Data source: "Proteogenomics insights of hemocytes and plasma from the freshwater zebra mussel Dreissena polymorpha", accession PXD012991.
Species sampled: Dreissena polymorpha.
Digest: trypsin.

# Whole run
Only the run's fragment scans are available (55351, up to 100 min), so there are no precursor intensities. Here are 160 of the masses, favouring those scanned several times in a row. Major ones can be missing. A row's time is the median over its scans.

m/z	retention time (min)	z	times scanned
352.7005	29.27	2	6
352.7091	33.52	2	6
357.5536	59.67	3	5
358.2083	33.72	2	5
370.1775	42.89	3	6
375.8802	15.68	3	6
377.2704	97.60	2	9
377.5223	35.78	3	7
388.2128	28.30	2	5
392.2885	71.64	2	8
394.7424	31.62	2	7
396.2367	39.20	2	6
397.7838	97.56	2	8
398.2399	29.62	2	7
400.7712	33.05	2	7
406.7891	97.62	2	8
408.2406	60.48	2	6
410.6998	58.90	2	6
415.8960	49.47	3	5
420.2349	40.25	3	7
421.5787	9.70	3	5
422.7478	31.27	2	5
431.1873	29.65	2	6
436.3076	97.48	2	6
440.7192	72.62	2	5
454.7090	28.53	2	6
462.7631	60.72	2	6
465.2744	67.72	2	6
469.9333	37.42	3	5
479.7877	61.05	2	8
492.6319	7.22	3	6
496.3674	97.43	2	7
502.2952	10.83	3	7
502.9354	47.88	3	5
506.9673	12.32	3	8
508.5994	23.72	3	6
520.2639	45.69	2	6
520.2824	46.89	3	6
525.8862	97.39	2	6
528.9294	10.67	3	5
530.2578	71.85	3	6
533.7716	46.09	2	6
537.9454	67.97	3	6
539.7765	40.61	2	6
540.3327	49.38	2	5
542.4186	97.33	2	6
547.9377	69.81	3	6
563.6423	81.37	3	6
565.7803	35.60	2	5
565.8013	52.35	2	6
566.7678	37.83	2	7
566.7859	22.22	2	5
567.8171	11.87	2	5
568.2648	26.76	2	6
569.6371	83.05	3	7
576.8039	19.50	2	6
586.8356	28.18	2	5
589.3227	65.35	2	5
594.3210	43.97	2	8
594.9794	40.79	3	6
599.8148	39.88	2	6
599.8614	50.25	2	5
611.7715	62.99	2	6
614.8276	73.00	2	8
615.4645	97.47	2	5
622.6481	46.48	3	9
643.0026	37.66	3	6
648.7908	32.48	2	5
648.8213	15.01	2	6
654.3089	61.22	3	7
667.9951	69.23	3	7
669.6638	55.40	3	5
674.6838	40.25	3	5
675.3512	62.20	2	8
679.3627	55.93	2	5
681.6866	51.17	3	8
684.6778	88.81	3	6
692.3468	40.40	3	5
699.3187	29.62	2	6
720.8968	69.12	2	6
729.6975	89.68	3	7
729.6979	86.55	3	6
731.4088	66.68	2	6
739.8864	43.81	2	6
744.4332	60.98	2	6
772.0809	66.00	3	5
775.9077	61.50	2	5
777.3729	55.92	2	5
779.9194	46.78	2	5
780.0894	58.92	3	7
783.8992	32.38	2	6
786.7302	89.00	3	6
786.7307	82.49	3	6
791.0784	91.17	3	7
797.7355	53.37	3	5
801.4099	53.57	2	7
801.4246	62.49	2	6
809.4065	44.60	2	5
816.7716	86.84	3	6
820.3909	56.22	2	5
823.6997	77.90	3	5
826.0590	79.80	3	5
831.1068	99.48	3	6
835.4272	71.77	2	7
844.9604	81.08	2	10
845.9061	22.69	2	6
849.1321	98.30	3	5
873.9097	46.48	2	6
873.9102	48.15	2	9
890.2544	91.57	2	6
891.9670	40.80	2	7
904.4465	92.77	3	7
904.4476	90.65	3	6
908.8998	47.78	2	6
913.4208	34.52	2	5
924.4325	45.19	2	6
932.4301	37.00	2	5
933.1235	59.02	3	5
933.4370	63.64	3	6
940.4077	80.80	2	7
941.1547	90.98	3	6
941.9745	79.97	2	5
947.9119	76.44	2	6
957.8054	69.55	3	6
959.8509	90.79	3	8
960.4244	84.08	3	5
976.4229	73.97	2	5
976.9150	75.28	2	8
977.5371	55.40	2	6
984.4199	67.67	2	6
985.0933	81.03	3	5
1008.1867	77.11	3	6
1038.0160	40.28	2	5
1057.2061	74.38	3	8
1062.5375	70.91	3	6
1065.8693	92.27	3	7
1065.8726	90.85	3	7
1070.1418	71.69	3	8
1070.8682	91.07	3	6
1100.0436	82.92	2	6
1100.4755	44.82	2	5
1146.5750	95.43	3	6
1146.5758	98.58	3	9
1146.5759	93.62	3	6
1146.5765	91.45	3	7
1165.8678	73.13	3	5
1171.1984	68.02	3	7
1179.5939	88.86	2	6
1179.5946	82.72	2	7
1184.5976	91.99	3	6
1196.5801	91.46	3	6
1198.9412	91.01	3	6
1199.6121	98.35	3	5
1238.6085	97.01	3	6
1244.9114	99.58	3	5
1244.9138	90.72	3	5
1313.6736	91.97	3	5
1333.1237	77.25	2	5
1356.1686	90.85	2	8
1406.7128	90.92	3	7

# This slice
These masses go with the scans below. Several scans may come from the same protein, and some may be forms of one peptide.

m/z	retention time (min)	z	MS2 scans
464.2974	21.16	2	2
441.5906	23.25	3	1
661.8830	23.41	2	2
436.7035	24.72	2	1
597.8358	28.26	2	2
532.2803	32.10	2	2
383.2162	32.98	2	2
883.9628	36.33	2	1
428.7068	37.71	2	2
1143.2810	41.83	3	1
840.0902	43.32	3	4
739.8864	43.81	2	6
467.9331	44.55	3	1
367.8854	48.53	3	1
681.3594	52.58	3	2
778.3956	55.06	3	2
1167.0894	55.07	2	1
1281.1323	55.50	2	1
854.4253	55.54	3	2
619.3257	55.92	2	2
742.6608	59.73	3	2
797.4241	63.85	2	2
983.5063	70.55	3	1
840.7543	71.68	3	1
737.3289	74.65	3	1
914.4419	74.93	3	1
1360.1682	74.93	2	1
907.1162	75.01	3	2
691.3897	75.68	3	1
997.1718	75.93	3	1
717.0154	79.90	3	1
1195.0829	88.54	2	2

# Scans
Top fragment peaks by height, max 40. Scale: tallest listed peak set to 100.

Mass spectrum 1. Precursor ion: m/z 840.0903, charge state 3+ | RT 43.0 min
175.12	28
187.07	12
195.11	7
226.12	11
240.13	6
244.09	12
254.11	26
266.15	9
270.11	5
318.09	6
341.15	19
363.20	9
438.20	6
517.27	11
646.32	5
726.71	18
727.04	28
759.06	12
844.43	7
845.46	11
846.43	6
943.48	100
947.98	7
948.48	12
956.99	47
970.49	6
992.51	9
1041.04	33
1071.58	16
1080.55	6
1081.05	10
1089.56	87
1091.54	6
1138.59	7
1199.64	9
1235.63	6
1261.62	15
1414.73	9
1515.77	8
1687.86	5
Proposed peptide: DAGPPPAPQTATSQQKPSLENIDR
How sure: 99%
Lower-ranked matches: none in contention
From: Transglutaminase-like domain-containing protein (DPMN_165243, A0A9D4EVQ6)
Ions assigned: 175.12 -> y1; 187.07 -> b2; 195.11 -> internal PP; 226.12 -> internal PQ; 244.09 -> b3; 266.15 -> internal PPA; 341.15 -> b4; 363.20 -> internal PPPA; 438.20 -> b5; 517.27 -> y4; 646.32 -> y5; 759.06 -> y21+++; 844.43 -> y15++; 846.43 -> y7; 943.48 -> y8; 947.98 -> y17-H2O++; 948.48 -> y17-NH3++; 956.99 -> y17++; 992.51 -> y18++; 1041.04 -> y19++; 1071.58 -> y9; 1080.55 -> y20-H2O++; 1081.05 -> y20-NH3++; 1089.56 -> y20++; 1199.64 -> y10; 1414.73 -> y12; 1515.77 -> y13; 1687.86 -> y15

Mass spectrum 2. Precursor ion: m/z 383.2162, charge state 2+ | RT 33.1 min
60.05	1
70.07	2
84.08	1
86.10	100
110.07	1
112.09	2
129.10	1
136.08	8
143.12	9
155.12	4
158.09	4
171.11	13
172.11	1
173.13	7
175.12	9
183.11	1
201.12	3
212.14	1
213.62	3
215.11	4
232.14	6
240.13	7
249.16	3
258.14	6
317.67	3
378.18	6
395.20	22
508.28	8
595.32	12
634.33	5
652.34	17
Proposed peptide: LGSLYGR
How sure: 99%
Lower-ranked matches: none in contention
From: Transglutaminase-like domain-containing protein (DPMN_165243, A0A9D4EVQ6)
Ions assigned: 60.05 -> immonium S; 86.10 -> immonium L/I; 112.09 -> immonium R-NH3; 136.08 -> immonium Y; 143.12 -> a2; 158.09 -> y1-NH3; 171.11 -> b2; 173.13 -> internal SL-CO; 175.12 -> y1; 183.11 -> internal SL-H2O; 201.12 -> internal SL; 215.11 -> y2-NH3; 232.14 -> y2; 240.13 -> b3-H2O; 258.14 -> b3; 317.67 -> y6-H2O++; 378.18 -> y3-NH3; 395.20 -> y3; 508.28 -> y4; 595.32 -> y5; 634.33 -> y6-H2O; 652.34 -> y6

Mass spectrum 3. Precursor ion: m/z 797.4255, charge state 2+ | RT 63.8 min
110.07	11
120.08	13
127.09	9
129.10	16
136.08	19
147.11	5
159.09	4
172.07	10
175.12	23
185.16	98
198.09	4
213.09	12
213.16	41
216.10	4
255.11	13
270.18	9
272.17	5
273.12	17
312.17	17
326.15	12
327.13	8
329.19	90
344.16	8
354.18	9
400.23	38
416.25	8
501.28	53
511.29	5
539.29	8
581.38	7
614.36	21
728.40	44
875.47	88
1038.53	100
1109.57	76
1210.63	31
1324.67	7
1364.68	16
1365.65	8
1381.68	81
Proposed peptide: IVGNTAYFNITAPGR
How sure: 99%
Lower-ranked matches: none in contention
From: Transglutaminase-like domain-containing protein (DPMN_165243, A0A9D4EVQ6)
Ions assigned: 120.08 -> immonium F; 136.08 -> immonium Y; 172.07 -> internal GN; 175.12 -> y1; 185.16 -> a2; 198.09 -> internal NT-H2O; 213.16 -> b2; 216.10 -> internal NT; 255.11 -> internal GNT-H2O; 270.18 -> b3; 273.12 -> internal GNT; 312.17 -> y3-NH3; 329.19 -> y3; 344.16 -> internal GNTA; 400.23 -> y4; 501.28 -> y5; 539.29 -> b6-NH3; 614.36 -> y6; 728.40 -> y7; 875.47 -> y8; 1038.53 -> y9; 1109.57 -> y10; 1210.63 -> y11; 1324.67 -> y12; 1381.68 -> y13

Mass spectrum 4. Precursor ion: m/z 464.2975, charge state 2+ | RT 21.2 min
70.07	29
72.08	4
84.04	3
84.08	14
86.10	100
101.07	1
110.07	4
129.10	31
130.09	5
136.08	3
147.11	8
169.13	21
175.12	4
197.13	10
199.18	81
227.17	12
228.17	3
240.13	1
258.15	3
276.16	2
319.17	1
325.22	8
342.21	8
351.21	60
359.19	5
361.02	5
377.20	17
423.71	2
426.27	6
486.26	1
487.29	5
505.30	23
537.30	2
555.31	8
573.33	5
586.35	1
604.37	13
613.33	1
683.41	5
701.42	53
Proposed peptide: LIPVKTEK
How sure: 99%
Lower-ranked matches: none in contention
From: Transglutaminase-like domain-containing protein (DPMN_165243, A0A9D4EVQ6)
Ions assigned: 70.07 -> immonium P; 72.08 -> immonium V; 84.04 -> immonium E-H2O; 84.08 -> immonium K-NH3; 86.10 -> immonium L/I; 129.10 -> y1-H2O; 130.09 -> y1-NH3; 147.11 -> y1; 169.13 -> internal PV-CO; 197.13 -> internal PV; 199.18 -> a2; 227.17 -> b2; 258.15 -> y2-H2O; 276.16 -> y2; 325.22 -> internal PVK; 342.21 -> y6-H2O++; 351.21 -> y6++; 359.19 -> y3-H2O; 377.20 -> y3; 426.27 -> internal PVKT; 487.29 -> y4-H2O; 505.30 -> y4; 555.31 -> internal PVKTE; 586.35 -> y5-H2O; 604.37 -> y5; 683.41 -> y6-H2O; 701.42 -> y6

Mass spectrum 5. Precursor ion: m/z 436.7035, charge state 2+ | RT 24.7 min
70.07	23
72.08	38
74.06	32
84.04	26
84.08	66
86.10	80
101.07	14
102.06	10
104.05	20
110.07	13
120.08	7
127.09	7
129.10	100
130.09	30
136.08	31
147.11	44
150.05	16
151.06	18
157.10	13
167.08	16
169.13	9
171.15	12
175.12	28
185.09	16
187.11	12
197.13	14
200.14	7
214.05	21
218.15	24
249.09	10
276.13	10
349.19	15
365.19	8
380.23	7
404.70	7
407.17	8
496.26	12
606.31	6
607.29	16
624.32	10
Proposed peptide: TM[+15.9949]QFMAK
How sure: 99%
Lower-ranked matches: none in contention
From: Transglutaminase-like domain-containing protein (DPMN_165243, A0A9D4EVQ6)
Ions assigned: 74.06 -> a1; 84.04 -> immonium Q-NH3; 84.08 -> immonium K-NH3; 101.07 -> immonium Q; 104.05 -> immonium M; 120.08 -> immonium F; 129.10 -> y1-H2O; 130.09 -> y1-NH3; 147.11 -> y1; 185.09 -> b2-CH4SO; 200.14 -> y2-H2O; 218.15 -> y2; 249.09 -> b2; 349.19 -> y3; 407.17 -> internal QFM; 496.26 -> y4; 607.29 -> y5-NH3; 624.32 -> y5

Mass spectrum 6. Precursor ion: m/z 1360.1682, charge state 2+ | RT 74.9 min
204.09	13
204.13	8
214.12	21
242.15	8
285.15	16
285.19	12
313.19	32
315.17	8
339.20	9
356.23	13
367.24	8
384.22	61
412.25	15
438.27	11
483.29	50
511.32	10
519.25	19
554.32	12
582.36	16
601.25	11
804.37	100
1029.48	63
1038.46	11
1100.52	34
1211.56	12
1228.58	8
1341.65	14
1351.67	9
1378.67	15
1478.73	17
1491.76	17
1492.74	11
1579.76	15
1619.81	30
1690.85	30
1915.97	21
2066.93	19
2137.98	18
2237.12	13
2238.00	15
Proposed peptide: AAAVAVVAGDEWTHLQAPQPGMWEGK
How sure: 99%
Lower-ranked matches: none in contention
From: Transglutaminase-like domain-containing protein (DPMN_165243, A0A9D4EVQ6)
Ions assigned: 204.13 -> y2; 214.12 -> b3; 242.15 -> internal LQ; 285.19 -> a4; 313.19 -> b4; 315.17 -> y3-H2O; 356.23 -> a5; 384.22 -> b5; 483.29 -> b6; 519.25 -> y4; 582.36 -> b7; 601.25 -> internal PGMWE; 804.37 -> y7; 1029.48 -> y9; 1100.52 -> y10; 1211.56 -> y11-NH3; 1228.58 -> y11; 1341.65 -> y12; 1378.67 -> b14; 1478.73 -> y13; 1491.76 -> b15; 1579.76 -> y14; 1619.81 -> b16; 1690.85 -> b17; 1915.97 -> b19; 2066.93 -> y18; 2137.98 -> y19

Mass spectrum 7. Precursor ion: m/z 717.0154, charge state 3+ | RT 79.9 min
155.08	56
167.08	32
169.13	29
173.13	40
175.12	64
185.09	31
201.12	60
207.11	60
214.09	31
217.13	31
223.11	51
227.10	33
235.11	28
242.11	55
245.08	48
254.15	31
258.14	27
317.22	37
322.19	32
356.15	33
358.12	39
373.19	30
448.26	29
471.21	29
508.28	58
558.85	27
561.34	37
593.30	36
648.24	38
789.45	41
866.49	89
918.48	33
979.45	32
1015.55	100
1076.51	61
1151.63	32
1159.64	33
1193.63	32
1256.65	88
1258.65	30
Proposed peptide: EMSFNGVQPGSPEEVLMGLK
How sure: 90%
Lower-ranked matches: none in contention
From: Transglutaminase-like domain-containing protein (DPMN_165243, A0A9D4EVQ6)
Ions assigned: 242.11 -> internal PGS; 317.22 -> y3; 356.15 -> internal PEE; 448.26 -> y4; 508.28 -> y9++; 561.34 -> y5; 648.24 -> b6-H2O; 789.45 -> y7; 918.48 -> y8; 1015.55 -> y9; 1256.65 -> y12

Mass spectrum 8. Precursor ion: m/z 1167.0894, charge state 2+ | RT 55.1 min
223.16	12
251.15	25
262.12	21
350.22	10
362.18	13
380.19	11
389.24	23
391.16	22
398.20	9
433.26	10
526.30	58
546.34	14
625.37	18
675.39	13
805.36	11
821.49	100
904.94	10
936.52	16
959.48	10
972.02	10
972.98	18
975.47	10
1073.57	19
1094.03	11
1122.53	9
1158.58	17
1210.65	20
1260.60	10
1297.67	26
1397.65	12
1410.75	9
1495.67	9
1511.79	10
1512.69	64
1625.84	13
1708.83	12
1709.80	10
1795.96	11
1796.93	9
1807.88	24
Proposed peptide: FNEFGLNTLSHHDPVVHLEK
How sure: 99%
Lower-ranked matches: none in contention
From: Transglutaminase-like domain-containing protein (DPMN_165243, A0A9D4EVQ6)
Ions assigned: 223.16 -> internal HL-CO; 251.15 -> internal HL; 262.12 -> b2; 350.22 -> internal VHL; 362.18 -> internal HLE-H2O; 380.19 -> internal HLE; 389.24 -> y3; 391.16 -> b3; 433.26 -> internal PVVH; 526.30 -> y4; 546.34 -> internal PVVHL; 625.37 -> y5; 675.39 -> internal PVVHLE; 805.36 -> b7-NH3; 821.49 -> y7; 936.52 -> y8; 972.02 -> y17++; 972.98 -> b17++; 1073.57 -> y9; 1094.03 -> b19++; 1158.58 -> p-NH3++; 1210.65 -> y10; 1260.60 -> b11; 1297.67 -> y11; 1397.65 -> b12; 1410.75 -> y12; 1495.67 -> b13-NH3; 1511.79 -> y13; 1512.69 -> b13; 1625.84 -> y14; 1708.83 -> b15; 1795.96 -> y16; 1807.88 -> b16

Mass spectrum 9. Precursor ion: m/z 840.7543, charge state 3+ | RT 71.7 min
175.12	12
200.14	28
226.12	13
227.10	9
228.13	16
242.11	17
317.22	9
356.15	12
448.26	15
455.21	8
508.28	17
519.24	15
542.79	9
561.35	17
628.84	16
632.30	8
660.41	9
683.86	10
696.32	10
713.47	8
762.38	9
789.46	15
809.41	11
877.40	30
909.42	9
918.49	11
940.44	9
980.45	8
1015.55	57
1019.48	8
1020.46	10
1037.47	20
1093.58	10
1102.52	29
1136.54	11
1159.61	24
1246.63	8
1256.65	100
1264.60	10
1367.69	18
Relative to scan 7, the neutral mass is about 371.22 Da heavier. Shared peaks include scan 7's y3, y4, y5, y7, y8, y9, y9++ and y12.
Proposed peptide: NLKEM[+15.9949]SFNGVQPGSPEEVLMGLK
How sure: 99%
Lower-ranked matches: none in contention
From: Transglutaminase-like domain-containing protein (DPMN_165243, A0A9D4EVQ6)
Ions assigned: 200.14 -> a2; 226.12 -> internal QP; 227.10 -> internal PE; 228.13 -> b2; 242.11 -> internal PGS; 317.22 -> y3; 356.15 -> internal PEE; 448.26 -> y4; 455.21 -> internal PEEV; 508.28 -> y9++; 519.24 -> b9++; 542.79 -> y10-H2O++; 561.35 -> y5; 628.84 -> y12++; 632.30 -> b5; 660.41 -> y6; 683.86 -> y13-H2O++; 789.46 -> y7; 918.49 -> y8; 980.45 -> b8; 1015.55 -> y9; 1019.48 -> b9-H2O; 1020.46 -> b9-NH3; 1037.47 -> b9; 1102.52 -> b20++; 1136.54 -> b10; 1159.61 -> y11; 1256.65 -> y12; 1264.60 -> b11; 1367.69 -> y13-NH3

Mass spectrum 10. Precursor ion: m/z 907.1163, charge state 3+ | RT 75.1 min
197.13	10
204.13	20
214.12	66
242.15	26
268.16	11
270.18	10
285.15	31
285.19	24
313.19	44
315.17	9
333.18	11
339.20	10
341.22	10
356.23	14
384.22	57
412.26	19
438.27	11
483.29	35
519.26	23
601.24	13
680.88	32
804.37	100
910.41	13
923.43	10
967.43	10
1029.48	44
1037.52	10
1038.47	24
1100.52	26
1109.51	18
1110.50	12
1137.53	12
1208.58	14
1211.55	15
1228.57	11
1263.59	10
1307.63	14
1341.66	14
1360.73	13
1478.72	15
Same neutral mass as scan 6, in a different charge state and at about the same time. Shared peaks include that scan's y2, y4, y7, y9, y10, y11, y12 and y13.
Proposed peptide: AAAVAVVAGDEWTHLQAPQPGMWEGK
How sure: 99%
Lower-ranked matches: none in contention
From: Transglutaminase-like domain-containing protein (DPMN_165243, A0A9D4EVQ6)
Ions assigned: 204.13 -> y2; 214.12 -> b3; 242.15 -> internal LQ; 270.18 -> internal VAV; 285.19 -> a4; 313.19 -> b4; 315.17 -> y3-H2O; 333.18 -> y3; 341.22 -> internal AVAV; 356.23 -> a5; 384.22 -> b5; 483.29 -> b6; 519.26 -> y4; 601.24 -> internal PGMWE; 804.37 -> y7; 1029.48 -> y9; 1100.52 -> y10; 1211.55 -> y11-NH3; 1228.57 -> y11; 1341.66 -> y12; 1478.72 -> y13

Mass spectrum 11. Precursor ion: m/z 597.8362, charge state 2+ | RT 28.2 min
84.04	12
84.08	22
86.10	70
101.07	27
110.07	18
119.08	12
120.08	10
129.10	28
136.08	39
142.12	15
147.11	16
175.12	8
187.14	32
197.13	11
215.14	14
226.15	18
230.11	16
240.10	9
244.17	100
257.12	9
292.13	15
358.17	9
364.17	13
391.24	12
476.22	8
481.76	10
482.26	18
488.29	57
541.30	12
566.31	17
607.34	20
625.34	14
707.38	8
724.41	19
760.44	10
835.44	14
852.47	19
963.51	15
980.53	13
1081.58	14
Proposed peptide: ITQQVHPFPK
How sure: 99%
Lower-ranked matches: none in contention
From: Transglutaminase-like domain-containing protein (DPMN_165243, A0A9D4EVQ6)
Ions assigned: 84.04 -> immonium Q-NH3; 84.08 -> immonium K-NH3; 86.10 -> immonium L/I; 101.07 -> immonium Q; 110.07 -> immonium H; 120.08 -> immonium F; 129.10 -> y1-H2O; 147.11 -> y1; 187.14 -> a2; 197.13 -> b2-H2O; 215.14 -> b2; 226.15 -> y2-H2O; 230.11 -> internal TQ; 244.17 -> y2; 257.12 -> internal QQ; 358.17 -> internal TQQ; 391.24 -> y3; 482.26 -> y8-NH3++; 488.29 -> y4; 541.30 -> y9++; 625.34 -> y5; 707.38 -> b6; 724.41 -> y6; 835.44 -> y7-NH3; 852.47 -> y7; 963.51 -> y8-NH3; 980.53 -> y8; 1081.58 -> y9

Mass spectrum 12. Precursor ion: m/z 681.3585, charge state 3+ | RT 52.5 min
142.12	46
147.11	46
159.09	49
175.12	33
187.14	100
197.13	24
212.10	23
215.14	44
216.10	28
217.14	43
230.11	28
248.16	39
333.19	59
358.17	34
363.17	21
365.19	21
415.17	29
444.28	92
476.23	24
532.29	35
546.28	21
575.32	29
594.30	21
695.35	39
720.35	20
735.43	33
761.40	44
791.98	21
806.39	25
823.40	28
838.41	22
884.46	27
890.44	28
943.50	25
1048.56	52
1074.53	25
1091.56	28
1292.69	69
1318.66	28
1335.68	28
Compared with scan 11, this peptide measures about 847.40 Da heavier. Shared peaks include scan 11's b2 and y1. Moved by the same mass: scan 11's y2 to 1091.56 (y8 here), y4 to 1335.68 (y10 here).
Proposed peptide: ITQQVHPFPK[+43.0058]QYAQWK
How sure: 90%
Lower-ranked matches: none in contention
From: Transglutaminase-like domain-containing protein (DPMN_165243, A0A9D4EVQ6)
Ions assigned: 147.11 -> y1; 159.09 -> immonium W; 187.14 -> a2; 197.13 -> b2-H2O; 212.10 -> internal TQ-H2O; 215.14 -> b2; 230.11 -> internal TQ; 333.19 -> y2; 358.17 -> internal TQQ; 363.17 -> internal QYA; 365.19 -> internal QVH; 532.29 -> y4; 546.28 -> y8++; 695.35 -> y5; 806.39 -> y6-NH3; 823.40 -> y6; 1048.56 -> b9; 1074.53 -> y8-NH3; 1091.56 -> y8; 1318.66 -> y10-NH3; 1335.68 -> y10

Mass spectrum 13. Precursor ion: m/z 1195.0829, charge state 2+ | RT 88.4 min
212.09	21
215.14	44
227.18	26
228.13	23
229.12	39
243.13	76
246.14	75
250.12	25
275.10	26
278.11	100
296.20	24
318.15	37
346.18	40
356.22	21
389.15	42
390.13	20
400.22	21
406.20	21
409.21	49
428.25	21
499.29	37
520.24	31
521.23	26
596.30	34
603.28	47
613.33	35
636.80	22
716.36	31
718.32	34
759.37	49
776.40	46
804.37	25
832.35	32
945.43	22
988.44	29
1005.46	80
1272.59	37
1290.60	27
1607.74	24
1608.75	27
Proposed peptide: VTLNANYGGDPTSYATLLEYNI
How sure: 90%
Lower-ranked matches: none in contention
From: Transglutaminase-like domain-containing protein (DPMN_165243, A0A9D4EVQ6)
Ions assigned: 215.14 -> internal TL; 227.18 -> internal LL; 228.13 -> y2-H2O; 229.12 -> y2-NH3; 243.13 -> internal LE; 246.14 -> y2; 250.12 -> internal NY-CO; 278.11 -> internal NY; 296.20 -> b3-H2O; 356.22 -> internal LLE; 406.20 -> internal LEY; 409.21 -> y3; 428.25 -> b4; 499.29 -> b5; 520.24 -> y4-H2O; 521.23 -> y4-NH3; 596.30 -> b6-NH3; 613.33 -> b6; 759.37 -> b7-NH3; 776.40 -> b7; 988.44 -> b10-NH3; 1005.46 -> b10; 1272.59 -> b13-H2O; 1290.60 -> b13; 1607.74 -> b16-H2O; 1608.75 -> b16-H2O M+1

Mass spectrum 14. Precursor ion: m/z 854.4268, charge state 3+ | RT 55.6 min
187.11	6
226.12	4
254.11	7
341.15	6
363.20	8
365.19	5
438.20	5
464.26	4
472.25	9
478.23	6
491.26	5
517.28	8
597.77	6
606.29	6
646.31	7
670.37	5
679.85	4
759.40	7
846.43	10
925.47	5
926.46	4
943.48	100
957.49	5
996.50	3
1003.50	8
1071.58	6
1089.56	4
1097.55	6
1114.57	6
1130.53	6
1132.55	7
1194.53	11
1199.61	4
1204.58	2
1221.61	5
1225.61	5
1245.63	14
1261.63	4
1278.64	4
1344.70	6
Proposed peptide: DAGPPPAPQTATSQQK[+43.0058]PSLENIDR
How sure: 40%
Lower-ranked matches: none in contention
From: Transglutaminase-like domain-containing protein (DPMN_165243, A0A9D4EVQ6), if the peptide is right
Ions assigned: 226.12 -> internal PQ; 341.15 -> b4; 363.20 -> internal PPPA; 438.20 -> b5; 472.25 -> y8++; 491.26 -> internal PPAPQ; 517.28 -> y4; 606.29 -> b7; 646.31 -> y5; 759.40 -> y6; 846.43 -> y7; 925.47 -> y8-H2O; 926.46 -> y8-NH3; 943.48 -> y8; 1003.50 -> b11; 1097.55 -> y9-NH3; 1114.57 -> y9; 1225.61 -> y10-NH3

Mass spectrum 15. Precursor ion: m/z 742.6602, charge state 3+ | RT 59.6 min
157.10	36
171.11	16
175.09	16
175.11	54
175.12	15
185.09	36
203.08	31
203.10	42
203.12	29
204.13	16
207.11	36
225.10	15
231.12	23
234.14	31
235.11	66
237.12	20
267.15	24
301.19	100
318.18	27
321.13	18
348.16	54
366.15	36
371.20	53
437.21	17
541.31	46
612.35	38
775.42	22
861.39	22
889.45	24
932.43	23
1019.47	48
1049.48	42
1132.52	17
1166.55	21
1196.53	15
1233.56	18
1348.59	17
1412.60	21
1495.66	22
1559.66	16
Proposed peptide: TTYAMVFDTM[+15.9949]C[+57.0215]NYAGLHSK
How sure: 99%
Lower-ranked matches: none in contention
From: Transglutaminase-like domain-containing protein (DPMN_165243, A0A9D4EVQ6)
Ions assigned: 171.11 -> internal GL; 175.09 -> internal AM-CO; 175.11 -> a2; 185.09 -> b2-H2O; 203.08 -> internal AM; 203.10 -> b2; 203.12 -> internal MV-CO; 207.11 -> internal YA-CO; 225.10 -> internal HS; 231.12 -> internal MV; 234.14 -> y2; 235.11 -> internal YA; 348.16 -> b3-H2O; 366.15 -> internal YAM; 371.20 -> y3; 437.21 -> b4; 541.31 -> y5; 612.35 -> y6; 775.42 -> y7; 889.45 -> y8; 1049.48 -> y9; 1132.52 -> y10-CH4SO; 1196.53 -> y10; 1412.60 -> y12; 1495.66 -> y13-CH4SO; 1559.66 -> y13

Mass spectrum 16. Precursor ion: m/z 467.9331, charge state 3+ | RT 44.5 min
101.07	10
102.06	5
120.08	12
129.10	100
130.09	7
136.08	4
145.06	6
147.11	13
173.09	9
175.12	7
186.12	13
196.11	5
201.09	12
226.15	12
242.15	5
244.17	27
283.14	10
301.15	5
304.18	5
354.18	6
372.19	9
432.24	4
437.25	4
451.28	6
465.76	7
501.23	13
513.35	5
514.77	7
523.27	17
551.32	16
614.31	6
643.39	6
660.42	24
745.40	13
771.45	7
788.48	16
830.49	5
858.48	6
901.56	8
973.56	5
Proposed peptide: DGKAELQFRIPK
How sure: 99%
Lower-ranked matches: none in contention
From: Transglutaminase-like domain-containing protein (DPMN_165243, A0A9D4EVQ6)
Ions assigned: 101.07 -> immonium Q; 102.06 -> immonium E; 120.08 -> immonium F; 129.10 -> y1-H2O; 130.09 -> y1-NH3; 145.06 -> a2; 147.11 -> y1; 173.09 -> internal AE-CO; 186.12 -> internal GK; 201.09 -> internal AE; 226.15 -> y2-H2O; 242.15 -> internal LQ; 244.17 -> y2; 283.14 -> b3-H2O; 301.15 -> b3; 304.18 -> internal FR; 354.18 -> b4-H2O; 372.19 -> b4; 432.24 -> internal QFR; 451.28 -> y7++; 501.23 -> b5; 513.35 -> y4; 514.77 -> b9-NH3++; 523.27 -> b9++; 551.32 -> y9++; 614.31 -> b6; 643.39 -> y5-NH3; 660.42 -> y5; 771.45 -> y6-NH3; 788.48 -> y6; 901.56 -> y7

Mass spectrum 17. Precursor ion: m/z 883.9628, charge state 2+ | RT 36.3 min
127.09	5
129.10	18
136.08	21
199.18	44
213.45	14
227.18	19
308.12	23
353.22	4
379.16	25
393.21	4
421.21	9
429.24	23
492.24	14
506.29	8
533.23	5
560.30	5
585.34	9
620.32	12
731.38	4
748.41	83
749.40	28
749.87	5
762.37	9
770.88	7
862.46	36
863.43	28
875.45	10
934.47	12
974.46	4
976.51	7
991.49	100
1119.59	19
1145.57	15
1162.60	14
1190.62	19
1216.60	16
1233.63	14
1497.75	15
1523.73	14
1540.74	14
Proposed peptide: IISGYAK[+43.0058]GADYRPGQK
How sure: 90%
Lower-ranked matches: none in contention
From: Transglutaminase-like domain-containing protein (DPMN_165243, A0A9D4EVQ6)
Ions assigned: 129.10 -> y1-H2O; 136.08 -> immonium Y; 199.18 -> a2; 227.18 -> b2; 308.12 -> internal SGY; 353.22 -> b4-H2O; 379.16 -> internal SGYA; 421.21 -> internal ISGY; 429.24 -> y4; 585.34 -> y5; 731.38 -> y6-NH3; 748.41 -> y6; 762.37 -> y14-NH3++; 770.88 -> y14++; 863.43 -> y7; 875.45 -> p-NH3++; 934.47 -> y8; 974.46 -> y9-NH3; 991.49 -> y9; 1145.57 -> y10-NH3; 1162.60 -> y10; 1216.60 -> y11-NH3; 1233.63 -> y11; 1523.73 -> y14-NH3; 1540.74 -> y14

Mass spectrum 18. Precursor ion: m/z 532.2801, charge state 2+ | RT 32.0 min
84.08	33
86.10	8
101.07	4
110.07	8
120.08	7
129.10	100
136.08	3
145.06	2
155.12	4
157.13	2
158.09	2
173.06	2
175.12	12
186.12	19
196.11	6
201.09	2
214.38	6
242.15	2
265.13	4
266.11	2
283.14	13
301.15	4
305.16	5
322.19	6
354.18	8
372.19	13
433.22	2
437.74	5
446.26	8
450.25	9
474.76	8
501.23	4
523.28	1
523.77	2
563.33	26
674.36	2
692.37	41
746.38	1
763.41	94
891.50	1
Against scan 16, this peptide measures about 338.23 Da lighter. The peaks in common include that scan's b3, b4 and b5. Moved by the same mass: scan 16's y4 to 175.12 (y1 here), y5 to 322.19 (y2 here), y6 to 450.25 (y3 here), y7 to 563.33 (y4 here).
Proposed peptide: DGKAELQFR
How sure: 99%
Lower-ranked matches: none in contention
From: Transglutaminase-like domain-containing protein (DPMN_165243, A0A9D4EVQ6)
Ions assigned: 84.08 -> immonium K-NH3; 86.10 -> immonium L/I; 101.07 -> immonium Q; 120.08 -> immonium F; 145.06 -> a2; 158.09 -> y1-NH3; 173.06 -> b2; 175.12 -> y1; 186.12 -> internal GK; 201.09 -> internal AE; 242.15 -> internal LQ; 283.14 -> b3-H2O; 301.15 -> b3; 305.16 -> y2-NH3; 322.19 -> y2; 354.18 -> b4-H2O; 372.19 -> b4; 433.22 -> y3-NH3; 437.74 -> y7-NH3++; 446.26 -> y7++; 450.25 -> y3; 474.76 -> y8++; 501.23 -> b5; 523.28 -> p-H2O++; 523.77 -> p-NH3++; 563.33 -> y4; 674.36 -> y5-H2O; 692.37 -> y5; 746.38 -> y6-NH3; 763.41 -> y6; 891.50 -> y7

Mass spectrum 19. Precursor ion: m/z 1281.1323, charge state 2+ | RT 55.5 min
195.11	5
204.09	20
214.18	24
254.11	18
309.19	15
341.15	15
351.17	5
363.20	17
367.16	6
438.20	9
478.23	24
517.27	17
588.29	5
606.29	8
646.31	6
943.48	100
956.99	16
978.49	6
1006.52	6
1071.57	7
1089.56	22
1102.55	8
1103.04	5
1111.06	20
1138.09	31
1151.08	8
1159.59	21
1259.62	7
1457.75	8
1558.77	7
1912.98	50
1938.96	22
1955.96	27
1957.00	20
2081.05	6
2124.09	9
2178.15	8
Proposed peptide: DAGPPPAPQTATSQQK[+43.0058]PSLENIDR
How sure: 25%
Lower-ranked matches: none in contention
From: Transglutaminase-like domain-containing protein (DPMN_165243, A0A9D4EVQ6), if the peptide is right
Ions assigned: 195.11 -> internal PP; 341.15 -> b4; 363.20 -> internal PPPA; 438.20 -> b5; 517.27 -> y4; 606.29 -> b7; 646.31 -> y5; 943.48 -> y8; 978.49 -> y17++; 1102.55 -> y20-NH3++; 1111.06 -> y20++; 1151.08 -> y21-NH3++; 1159.59 -> y21++; 1457.75 -> y12; 1558.77 -> y13; 1938.96 -> y17-NH3; 1955.96 -> y17; 2124.09 -> y19

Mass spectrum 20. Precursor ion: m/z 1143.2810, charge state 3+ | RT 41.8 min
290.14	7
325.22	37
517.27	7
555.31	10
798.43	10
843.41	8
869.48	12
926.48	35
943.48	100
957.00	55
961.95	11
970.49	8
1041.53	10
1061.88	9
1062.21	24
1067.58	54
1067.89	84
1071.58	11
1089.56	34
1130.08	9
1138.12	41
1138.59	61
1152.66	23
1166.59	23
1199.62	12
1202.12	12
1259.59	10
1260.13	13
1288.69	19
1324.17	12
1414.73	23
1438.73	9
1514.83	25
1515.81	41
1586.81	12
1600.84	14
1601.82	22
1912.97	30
Proposed peptide: LIPVKTEKDAGPPPAPQTATSQQKPSLENIDR isolated at M+1
How sure: 90%
Lower-ranked matches: none in contention
From: Transglutaminase-like domain-containing protein (DPMN_165243, A0A9D4EVQ6)
Ions assigned: 290.14 -> y2; 325.22 -> internal PVK; 517.27 -> y4; 555.31 -> internal PVKTE; 943.48 -> y8; 957.00 -> y17++; 1071.58 -> y9; 1089.56 -> y20++; 1152.66 -> b11; 1166.59 -> y22++; 1199.62 -> y10; 1202.12 -> y23++; 1414.73 -> y12; 1438.73 -> y27++; 1514.83 -> b15; 1515.81 -> y13; 1586.81 -> y14; 1600.84 -> y30++; 1912.97 -> y17

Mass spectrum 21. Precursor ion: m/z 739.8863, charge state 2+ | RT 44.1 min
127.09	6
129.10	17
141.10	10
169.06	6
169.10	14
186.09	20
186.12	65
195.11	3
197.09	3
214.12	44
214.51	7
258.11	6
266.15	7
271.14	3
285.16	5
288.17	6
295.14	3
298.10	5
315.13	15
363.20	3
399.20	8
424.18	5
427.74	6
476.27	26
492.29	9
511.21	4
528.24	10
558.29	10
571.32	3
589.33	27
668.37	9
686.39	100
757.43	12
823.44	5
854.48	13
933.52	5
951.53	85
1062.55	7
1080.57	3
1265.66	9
Proposed peptide: NVGQEPPAPPPTFK
How sure: 99%
Lower-ranked matches: none in contention
From: Transglutaminase-like domain-containing protein (DPMN_165243, A0A9D4EVQ6)
Ions assigned: 129.10 -> y1-H2O; 141.10 -> internal PA-CO; 169.10 -> internal PA; 186.09 -> internal GQ; 186.12 -> a2; 195.11 -> internal PP; 197.09 -> b2-NH3; 214.12 -> b2; 258.11 -> internal QE; 266.15 -> internal PPA; 271.14 -> b3; 285.16 -> internal VGQ; 315.13 -> internal GQE; 363.20 -> internal PPAP; 399.20 -> b4; 427.74 -> y8++; 476.27 -> y9++; 492.29 -> y4; 511.21 -> b5-NH3; 528.24 -> b5; 571.32 -> y5-H2O; 589.33 -> y5; 668.37 -> y6-H2O; 686.39 -> y6; 757.43 -> y7; 854.48 -> y8; 933.52 -> y9-H2O; 951.53 -> y9; 1062.55 -> y10-H2O; 1080.57 -> y10; 1265.66 -> y12

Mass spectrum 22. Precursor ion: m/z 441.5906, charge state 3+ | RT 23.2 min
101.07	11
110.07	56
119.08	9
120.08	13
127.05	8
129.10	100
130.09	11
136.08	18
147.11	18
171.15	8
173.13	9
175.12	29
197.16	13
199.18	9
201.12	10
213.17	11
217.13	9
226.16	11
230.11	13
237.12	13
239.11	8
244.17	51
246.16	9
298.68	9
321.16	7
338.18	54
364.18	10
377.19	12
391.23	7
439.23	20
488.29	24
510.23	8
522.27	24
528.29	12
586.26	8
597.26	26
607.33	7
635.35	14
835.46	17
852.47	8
Compared with scan 11, this peptide measures about 128.09 Da heavier. Recurring here: scan 11's y1, y2, y3, y4 and y7.
Proposed peptide: KITQQVHPFPK
How sure: 99%
Lower-ranked matches: none in contention
From: Transglutaminase-like domain-containing protein (DPMN_165243, A0A9D4EVQ6)
Ions assigned: 101.07 -> immonium Q; 110.07 -> immonium H; 120.08 -> immonium F; 129.10 -> y1-H2O; 130.09 -> y1-NH3; 147.11 -> y1; 226.16 -> y2-H2O; 244.17 -> y2; 391.23 -> y3; 488.29 -> y4; 852.47 -> y7

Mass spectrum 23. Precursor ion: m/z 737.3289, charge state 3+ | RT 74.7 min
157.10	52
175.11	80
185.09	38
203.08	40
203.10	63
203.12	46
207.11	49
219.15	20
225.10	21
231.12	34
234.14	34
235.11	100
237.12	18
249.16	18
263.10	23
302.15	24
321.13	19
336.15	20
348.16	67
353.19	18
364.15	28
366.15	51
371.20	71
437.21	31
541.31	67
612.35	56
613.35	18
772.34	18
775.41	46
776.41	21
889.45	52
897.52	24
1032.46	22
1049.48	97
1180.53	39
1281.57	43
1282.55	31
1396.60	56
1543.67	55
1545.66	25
Compared with scan 15, this peptide measures about 15.99 Da lighter. Recurring here: that scan's b4, y2, y3, y5, y6, y7, y8 and y9. Shifted by that mass: scan 15's y10 to 1180.53, y12 to 1396.60, y13 to 1543.67.
Proposed peptide: TTYAMVFDTMC[+57.0215]NYAGLHSK
How sure: 99%
Lower-ranked matches: none in contention
From: Transglutaminase-like domain-containing protein (DPMN_165243, A0A9D4EVQ6)
Ions assigned: 175.11 -> a2; 185.09 -> b2-H2O; 203.08 -> internal AM; 203.10 -> b2; 203.12 -> internal MV-CO; 207.11 -> internal YA-CO; 225.10 -> internal HS; 231.12 -> internal MV; 234.14 -> y2; 235.11 -> internal YA; 263.10 -> internal FD; 302.15 -> internal AMV; 336.15 -> internal TYA; 348.16 -> b3-H2O; 353.19 -> y3-H2O; 364.15 -> internal FDT; 366.15 -> internal YAM; 371.20 -> y3; 437.21 -> b4; 541.31 -> y5; 612.35 -> y6; 772.34 -> y13++; 775.41 -> y7; 889.45 -> y8; 1032.46 -> y9-NH3; 1049.48 -> y9; 1180.53 -> y10; 1281.57 -> y11; 1396.60 -> y12; 1543.67 -> y13

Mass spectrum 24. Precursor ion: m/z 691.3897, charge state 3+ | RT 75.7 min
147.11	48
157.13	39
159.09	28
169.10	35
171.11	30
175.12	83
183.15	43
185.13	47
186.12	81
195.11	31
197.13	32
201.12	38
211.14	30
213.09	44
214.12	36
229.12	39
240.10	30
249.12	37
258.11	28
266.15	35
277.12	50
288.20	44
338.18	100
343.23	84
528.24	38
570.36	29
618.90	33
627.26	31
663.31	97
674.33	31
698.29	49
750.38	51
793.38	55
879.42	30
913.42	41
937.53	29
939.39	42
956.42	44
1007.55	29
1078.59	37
Proposed peptide: NVGQEPPAPPPTFK[+43.0058]LIPVK
How sure: 25%
Lower-ranked matches: none in contention
From: Transglutaminase-like domain-containing protein (DPMN_165243, A0A9D4EVQ6), if the peptide is right
Ions assigned: 147.11 -> y1; 186.12 -> a2; 214.12 -> b2; 343.23 -> y3; 528.24 -> b5; 793.38 -> b8

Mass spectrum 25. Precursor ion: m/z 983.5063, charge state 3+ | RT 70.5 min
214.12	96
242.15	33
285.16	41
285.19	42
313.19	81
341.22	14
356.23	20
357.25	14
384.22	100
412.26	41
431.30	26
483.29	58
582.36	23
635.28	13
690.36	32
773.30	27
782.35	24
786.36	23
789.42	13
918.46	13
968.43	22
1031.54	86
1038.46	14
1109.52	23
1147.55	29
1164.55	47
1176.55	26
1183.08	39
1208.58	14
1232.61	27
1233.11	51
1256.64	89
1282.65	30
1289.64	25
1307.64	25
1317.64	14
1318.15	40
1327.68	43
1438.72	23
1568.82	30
Proposed peptide: AAAVAVVAGDEWTHLQAPQPGMWEGKVK isolated at M+2
How sure: 90%
Lower-ranked matches: none in contention
From: Transglutaminase-like domain-containing protein (DPMN_165243, A0A9D4EVQ6)
Ions assigned: 214.12 -> b3; 242.15 -> internal LQ; 285.19 -> a4; 313.19 -> b4; 341.22 -> internal AVAV; 356.23 -> a5; 357.25 -> y3-NH3; 384.22 -> b5; 431.30 -> y4; 483.29 -> b6; 582.36 -> b7; 1031.54 -> y9; 1147.55 -> y20++; 1183.08 -> y21++; 1232.61 -> y22++; 1233.11 -> y22++ M+1; 1256.64 -> y11; 1327.68 -> y12; 1438.72 -> y13-NH3; 1568.82 -> y14

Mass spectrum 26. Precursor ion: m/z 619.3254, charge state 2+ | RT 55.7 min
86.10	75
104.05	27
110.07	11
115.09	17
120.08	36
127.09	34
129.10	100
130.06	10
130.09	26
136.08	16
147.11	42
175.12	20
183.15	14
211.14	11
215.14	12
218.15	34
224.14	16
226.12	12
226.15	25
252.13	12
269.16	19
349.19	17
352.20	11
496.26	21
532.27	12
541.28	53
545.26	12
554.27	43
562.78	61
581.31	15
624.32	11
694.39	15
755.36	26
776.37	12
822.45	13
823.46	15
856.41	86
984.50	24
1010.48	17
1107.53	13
Against scan 5, the neutral mass is about 365.24 Da heavier. Recurring here: that scan's y1, y2, y3, y4 and y5.
Proposed peptide: IPK[+43.0058]TMQFMAK
How sure: 75%
Lower-ranked matches: [+43.0058]-IPKTMQFMAK (10%)
From: Transglutaminase-like domain-containing protein (DPMN_165243, A0A9D4EVQ6)
Ions assigned for the leading candidate: 86.10 -> immonium L/I; 104.05 -> immonium M; 120.08 -> immonium F; 129.10 -> y1-H2O; 130.09 -> y1-NH3; 147.11 -> y1; 183.15 -> a2; 211.14 -> b2; 218.15 -> y2; 269.16 -> internal PK[+43.0058]; 349.19 -> y3; 496.26 -> y4; 554.27 -> y9-NH3++; 562.78 -> y9++; 624.32 -> y5; 755.36 -> y6; 776.37 -> internal PK[+43.0058]TMQF; 856.41 -> y7; 1010.48 -> y8-NH3; 1107.53 -> y9-NH3

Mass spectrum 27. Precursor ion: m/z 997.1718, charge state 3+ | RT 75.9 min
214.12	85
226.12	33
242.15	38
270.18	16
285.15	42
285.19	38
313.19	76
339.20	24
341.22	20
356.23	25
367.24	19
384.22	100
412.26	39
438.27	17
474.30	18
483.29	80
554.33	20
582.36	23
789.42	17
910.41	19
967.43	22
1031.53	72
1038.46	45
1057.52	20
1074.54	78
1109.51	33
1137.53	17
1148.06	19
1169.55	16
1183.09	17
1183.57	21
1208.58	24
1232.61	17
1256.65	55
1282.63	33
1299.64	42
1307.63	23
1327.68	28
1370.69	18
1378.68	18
Proposed peptide: AAAVAVVAGDEWTHLQAPQPGMWEGK[+43.0058]VK
How sure: 40%
Lower-ranked matches: none in contention
From: Transglutaminase-like domain-containing protein (DPMN_165243, A0A9D4EVQ6), if the peptide is right
Ions assigned: 214.12 -> b3; 226.12 -> internal PQ; 242.15 -> internal LQ; 270.18 -> internal VAV; 285.19 -> a4; 313.19 -> b4; 341.22 -> internal AVAV; 356.23 -> a5; 384.22 -> b5; 474.30 -> y4; 483.29 -> b6; 582.36 -> b7; 789.42 -> y6; 1057.52 -> y9-NH3; 1074.54 -> y9; 1282.63 -> y11-NH3; 1299.64 -> y11; 1370.69 -> y12; 1378.68 -> b14

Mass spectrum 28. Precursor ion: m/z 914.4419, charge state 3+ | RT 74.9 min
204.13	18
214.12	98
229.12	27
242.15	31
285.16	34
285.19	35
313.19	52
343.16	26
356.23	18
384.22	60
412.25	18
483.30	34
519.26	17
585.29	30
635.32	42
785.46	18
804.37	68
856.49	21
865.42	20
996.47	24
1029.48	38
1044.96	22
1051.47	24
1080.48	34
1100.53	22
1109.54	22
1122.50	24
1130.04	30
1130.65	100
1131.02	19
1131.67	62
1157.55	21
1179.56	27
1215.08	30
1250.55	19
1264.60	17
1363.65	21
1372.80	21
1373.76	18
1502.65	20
Proposed peptide: no reliable match

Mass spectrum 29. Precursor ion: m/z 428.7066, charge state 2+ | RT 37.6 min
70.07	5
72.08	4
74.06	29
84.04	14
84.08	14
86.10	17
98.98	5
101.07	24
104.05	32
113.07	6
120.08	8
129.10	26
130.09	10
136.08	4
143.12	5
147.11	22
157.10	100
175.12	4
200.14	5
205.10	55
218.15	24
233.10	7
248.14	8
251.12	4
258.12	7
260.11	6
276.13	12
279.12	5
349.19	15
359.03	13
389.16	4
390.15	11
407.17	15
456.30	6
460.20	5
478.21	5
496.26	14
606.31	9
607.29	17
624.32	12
Compared with scan 5, this peptide measures about 15.99 Da lighter. Shared peaks include scan 5's y1, y2, y3, y4 and y5. Shifted by that mass: scan 5's b2 to 233.10.
Proposed peptide: TMQFMAK
How sure: 99%
Lower-ranked matches: none in contention
From: Transglutaminase-like domain-containing protein (DPMN_165243, A0A9D4EVQ6)
Ions assigned: 74.06 -> a1; 84.04 -> immonium Q-NH3; 84.08 -> immonium K-NH3; 101.07 -> immonium Q; 104.05 -> immonium M; 120.08 -> immonium F; 129.10 -> y1-H2O; 130.09 -> y1-NH3; 147.11 -> y1; 200.14 -> y2-H2O; 205.10 -> a2; 218.15 -> y2; 233.10 -> b2; 248.14 -> internal QF-CO; 251.12 -> internal FM-CO; 260.11 -> internal MQ; 276.13 -> internal QF; 279.12 -> internal FM; 349.19 -> y3; 407.17 -> internal MQF; 478.21 -> internal QFMA; 496.26 -> y4; 607.29 -> y5-NH3; 624.32 -> y5

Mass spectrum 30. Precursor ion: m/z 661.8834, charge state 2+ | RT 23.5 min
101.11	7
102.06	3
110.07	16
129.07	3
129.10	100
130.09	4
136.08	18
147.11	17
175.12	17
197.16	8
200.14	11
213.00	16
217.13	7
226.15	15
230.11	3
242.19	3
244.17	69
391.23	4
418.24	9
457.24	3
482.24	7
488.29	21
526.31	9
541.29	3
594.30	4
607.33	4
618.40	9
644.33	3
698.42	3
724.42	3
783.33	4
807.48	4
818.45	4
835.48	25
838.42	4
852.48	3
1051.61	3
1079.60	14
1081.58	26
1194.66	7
Same neutral mass as scan 22, at another charge and at about the same time. Shared peaks include scan 22's y1, y2, y3, y4 and y7.
Proposed peptide: KITQQVHPFPK
How sure: 99%
Lower-ranked matches: none in contention
From: Transglutaminase-like domain-containing protein (DPMN_165243, A0A9D4EVQ6)
Ions assigned: 101.11 -> a1; 110.07 -> immonium H; 129.10 -> y1-H2O; 130.09 -> y1-NH3; 147.11 -> y1; 226.15 -> y2-H2O; 230.11 -> internal TQ; 242.19 -> b2; 244.17 -> y2; 391.23 -> y3; 418.24 -> b7++; 457.24 -> internal TQQV; 488.29 -> y4; 541.29 -> y9++; 698.42 -> b6; 724.42 -> y6; 807.48 -> a7; 818.45 -> b7-NH3; 835.48 -> b7; 852.48 -> y7; 1079.60 -> b9; 1081.58 -> y9; 1194.66 -> y10

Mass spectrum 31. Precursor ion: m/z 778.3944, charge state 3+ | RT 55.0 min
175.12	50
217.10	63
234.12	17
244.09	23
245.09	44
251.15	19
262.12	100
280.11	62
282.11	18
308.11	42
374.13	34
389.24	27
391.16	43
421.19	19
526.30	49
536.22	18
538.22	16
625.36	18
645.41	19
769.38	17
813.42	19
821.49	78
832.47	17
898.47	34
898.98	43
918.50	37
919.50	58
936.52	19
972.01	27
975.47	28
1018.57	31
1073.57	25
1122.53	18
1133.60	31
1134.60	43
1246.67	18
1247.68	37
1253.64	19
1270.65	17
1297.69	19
The same neutral mass as scan 8, in a different charge state and at about the same time. Recurring here: that scan's y3, y4, y5, y7, y8, y9, y11 and y17++.
Proposed peptide: FNEFGLNTLSHHDPVVHLEK
How sure: 99%
Lower-ranked matches: none in contention
From: Transglutaminase-like domain-containing protein (DPMN_165243, A0A9D4EVQ6)
Ions assigned: 234.12 -> a2; 244.09 -> internal NE; 245.09 -> b2-NH3; 251.15 -> internal HL; 262.12 -> b2; 374.13 -> b3-NH3; 389.24 -> y3; 391.16 -> b3; 526.30 -> y4; 538.22 -> b4; 625.36 -> y5; 813.42 -> y14++; 821.49 -> y7; 898.47 -> y16++; 898.98 -> y16++ M+1; 918.50 -> y8-H2O; 919.50 -> y8-NH3; 936.52 -> y8; 972.01 -> y17++; 1073.57 -> y9; 1297.69 -> y11

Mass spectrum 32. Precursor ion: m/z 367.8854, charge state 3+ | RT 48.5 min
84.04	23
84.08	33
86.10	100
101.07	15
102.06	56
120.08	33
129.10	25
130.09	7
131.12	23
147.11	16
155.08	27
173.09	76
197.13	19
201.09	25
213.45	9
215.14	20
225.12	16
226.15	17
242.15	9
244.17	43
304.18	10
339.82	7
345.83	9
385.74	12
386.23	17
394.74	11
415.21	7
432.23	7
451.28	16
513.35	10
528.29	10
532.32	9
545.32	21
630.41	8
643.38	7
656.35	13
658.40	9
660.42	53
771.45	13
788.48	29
Relative to scan 16, this peptide measures about 300.14 Da lighter. Recurring here: that scan's y1, y2, y4, y5, y6 and y7++. Moved by the same mass: scan 16's b5 to 201.09 (b2 here).
Proposed peptide: AELQFRIPK
How sure: 99%
Lower-ranked matches: none in contention
From: Transglutaminase-like domain-containing protein (DPMN_165243, A0A9D4EVQ6)
Ions assigned: 84.04 -> immonium E-H2O; 84.08 -> immonium K-NH3; 86.10 -> immonium L/I; 101.07 -> immonium Q; 102.06 -> immonium E; 120.08 -> immonium F; 129.10 -> y1-H2O; 130.09 -> y1-NH3; 147.11 -> y1; 173.09 -> a2; 201.09 -> b2; 226.15 -> y2-H2O; 242.15 -> internal LQ; 244.17 -> y2; 304.18 -> internal FR; 386.23 -> y6-NH3++; 394.74 -> y6++; 432.23 -> internal QFR; 451.28 -> y7++; 513.35 -> y4; 545.32 -> internal LQFR; 660.42 -> y5; 771.45 -> y6-NH3; 788.48 -> y6

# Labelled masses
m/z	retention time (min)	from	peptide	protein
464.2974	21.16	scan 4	LIPVKTEK	Transglutaminase-like domain-containing protein (A0A9D4EVQ6)
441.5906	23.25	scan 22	KITQQVHPFPK	Transglutaminase-like domain-containing protein (A0A9D4EVQ6)
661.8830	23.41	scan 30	KITQQVHPFPK	Transglutaminase-like domain-containing protein (A0A9D4EVQ6)
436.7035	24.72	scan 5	TM[+15.9949]QFMAK	Transglutaminase-like domain-containing protein (A0A9D4EVQ6)
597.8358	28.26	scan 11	ITQQVHPFPK	Transglutaminase-like domain-containing protein (A0A9D4EVQ6)
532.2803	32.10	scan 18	DGKAELQFR	Transglutaminase-like domain-containing protein (A0A9D4EVQ6)
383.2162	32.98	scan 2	LGSLYGR	Transglutaminase-like domain-containing protein (A0A9D4EVQ6)
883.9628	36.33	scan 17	IISGYAK[+43.0058]GADYRPGQK	Transglutaminase-like domain-containing protein (A0A9D4EVQ6)
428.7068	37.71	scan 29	TMQFMAK	Transglutaminase-like domain-containing protein (A0A9D4EVQ6)
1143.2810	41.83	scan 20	LIPVKTEKDAGPPPAPQTATSQQKPSLENIDR isolated at M+1	Transglutaminase-like domain-containing protein (A0A9D4EVQ6)
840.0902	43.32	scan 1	DAGPPPAPQTATSQQKPSLENIDR	Transglutaminase-like domain-containing protein (A0A9D4EVQ6)
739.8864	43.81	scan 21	NVGQEPPAPPPTFK	Transglutaminase-like domain-containing protein (A0A9D4EVQ6)
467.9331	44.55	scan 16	DGKAELQFRIPK	Transglutaminase-like domain-containing protein (A0A9D4EVQ6)
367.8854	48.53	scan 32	AELQFRIPK	Transglutaminase-like domain-containing protein (A0A9D4EVQ6)
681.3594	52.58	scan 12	ITQQVHPFPK[+43.0058]QYAQWK	Transglutaminase-like domain-containing protein (A0A9D4EVQ6)
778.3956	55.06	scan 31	FNEFGLNTLSHHDPVVHLEK	Transglutaminase-like domain-containing protein (A0A9D4EVQ6)
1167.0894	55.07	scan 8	FNEFGLNTLSHHDPVVHLEK	Transglutaminase-like domain-containing protein (A0A9D4EVQ6)
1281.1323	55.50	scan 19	DAGPPPAPQTATSQQK[+43.0058]PSLENIDR (only a guess)	Transglutaminase-like domain-containing protein (A0A9D4EVQ6), if the peptide is right
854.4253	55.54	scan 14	DAGPPPAPQTATSQQK[+43.0058]PSLENIDR (only a guess)	Transglutaminase-like domain-containing protein (A0A9D4EVQ6), if the peptide is right
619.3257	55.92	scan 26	IPK[+43.0058]TMQFMAK (site uncertain)	Transglutaminase-like domain-containing protein (A0A9D4EVQ6)
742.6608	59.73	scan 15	TTYAMVFDTM[+15.9949]C[+57.0215]NYAGLHSK	Transglutaminase-like domain-containing protein (A0A9D4EVQ6)
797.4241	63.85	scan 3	IVGNTAYFNITAPGR	Transglutaminase-like domain-containing protein (A0A9D4EVQ6)
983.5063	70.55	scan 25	AAAVAVVAGDEWTHLQAPQPGMWEGKVK isolated at M+2	Transglutaminase-like domain-containing protein (A0A9D4EVQ6)
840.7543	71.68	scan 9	NLKEM[+15.9949]SFNGVQPGSPEEVLMGLK	Transglutaminase-like domain-containing protein (A0A9D4EVQ6)
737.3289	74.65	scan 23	TTYAMVFDTMC[+57.0215]NYAGLHSK	Transglutaminase-like domain-containing protein (A0A9D4EVQ6)
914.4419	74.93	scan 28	unknown	-
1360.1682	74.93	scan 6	AAAVAVVAGDEWTHLQAPQPGMWEGK	Transglutaminase-like domain-containing protein (A0A9D4EVQ6)
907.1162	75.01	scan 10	AAAVAVVAGDEWTHLQAPQPGMWEGK	Transglutaminase-like domain-containing protein (A0A9D4EVQ6)
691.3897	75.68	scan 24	NVGQEPPAPPPTFK[+43.0058]LIPVK (only a guess)	Transglutaminase-like domain-containing protein (A0A9D4EVQ6), if the peptide is right
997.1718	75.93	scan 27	AAAVAVVAGDEWTHLQAPQPGMWEGK[+43.0058]VK (only a guess)	Transglutaminase-like domain-containing protein (A0A9D4EVQ6), if the peptide is right
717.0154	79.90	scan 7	EMSFNGVQPGSPEEVLMGLK	Transglutaminase-like domain-containing protein (A0A9D4EVQ6)
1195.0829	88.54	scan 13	VTLNANYGGDPTSYATLLEYNI	Transglutaminase-like domain-containing protein (A0A9D4EVQ6)

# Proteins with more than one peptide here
- Scans 1, 2, 3, 4, 5, 6, 7, 8, 9, 10, 11, 12, 13, 15, 16, 17, 18, 20, 21, 22, 23, 25, 26, 29, 30, 31 and 32: 22 peptides of Transglutaminase-like domain-containing protein (DPMN_165243, A0A9D4EVQ6). These scans cover residues 596-641, 693-715, 719-753, 993-1011, 1030-1044, 1096-1115, 1196-1212, 1240-1274 and 1278-1299 of its 1299 residues. Scans 14, 19, 24 and 27 may belong here too.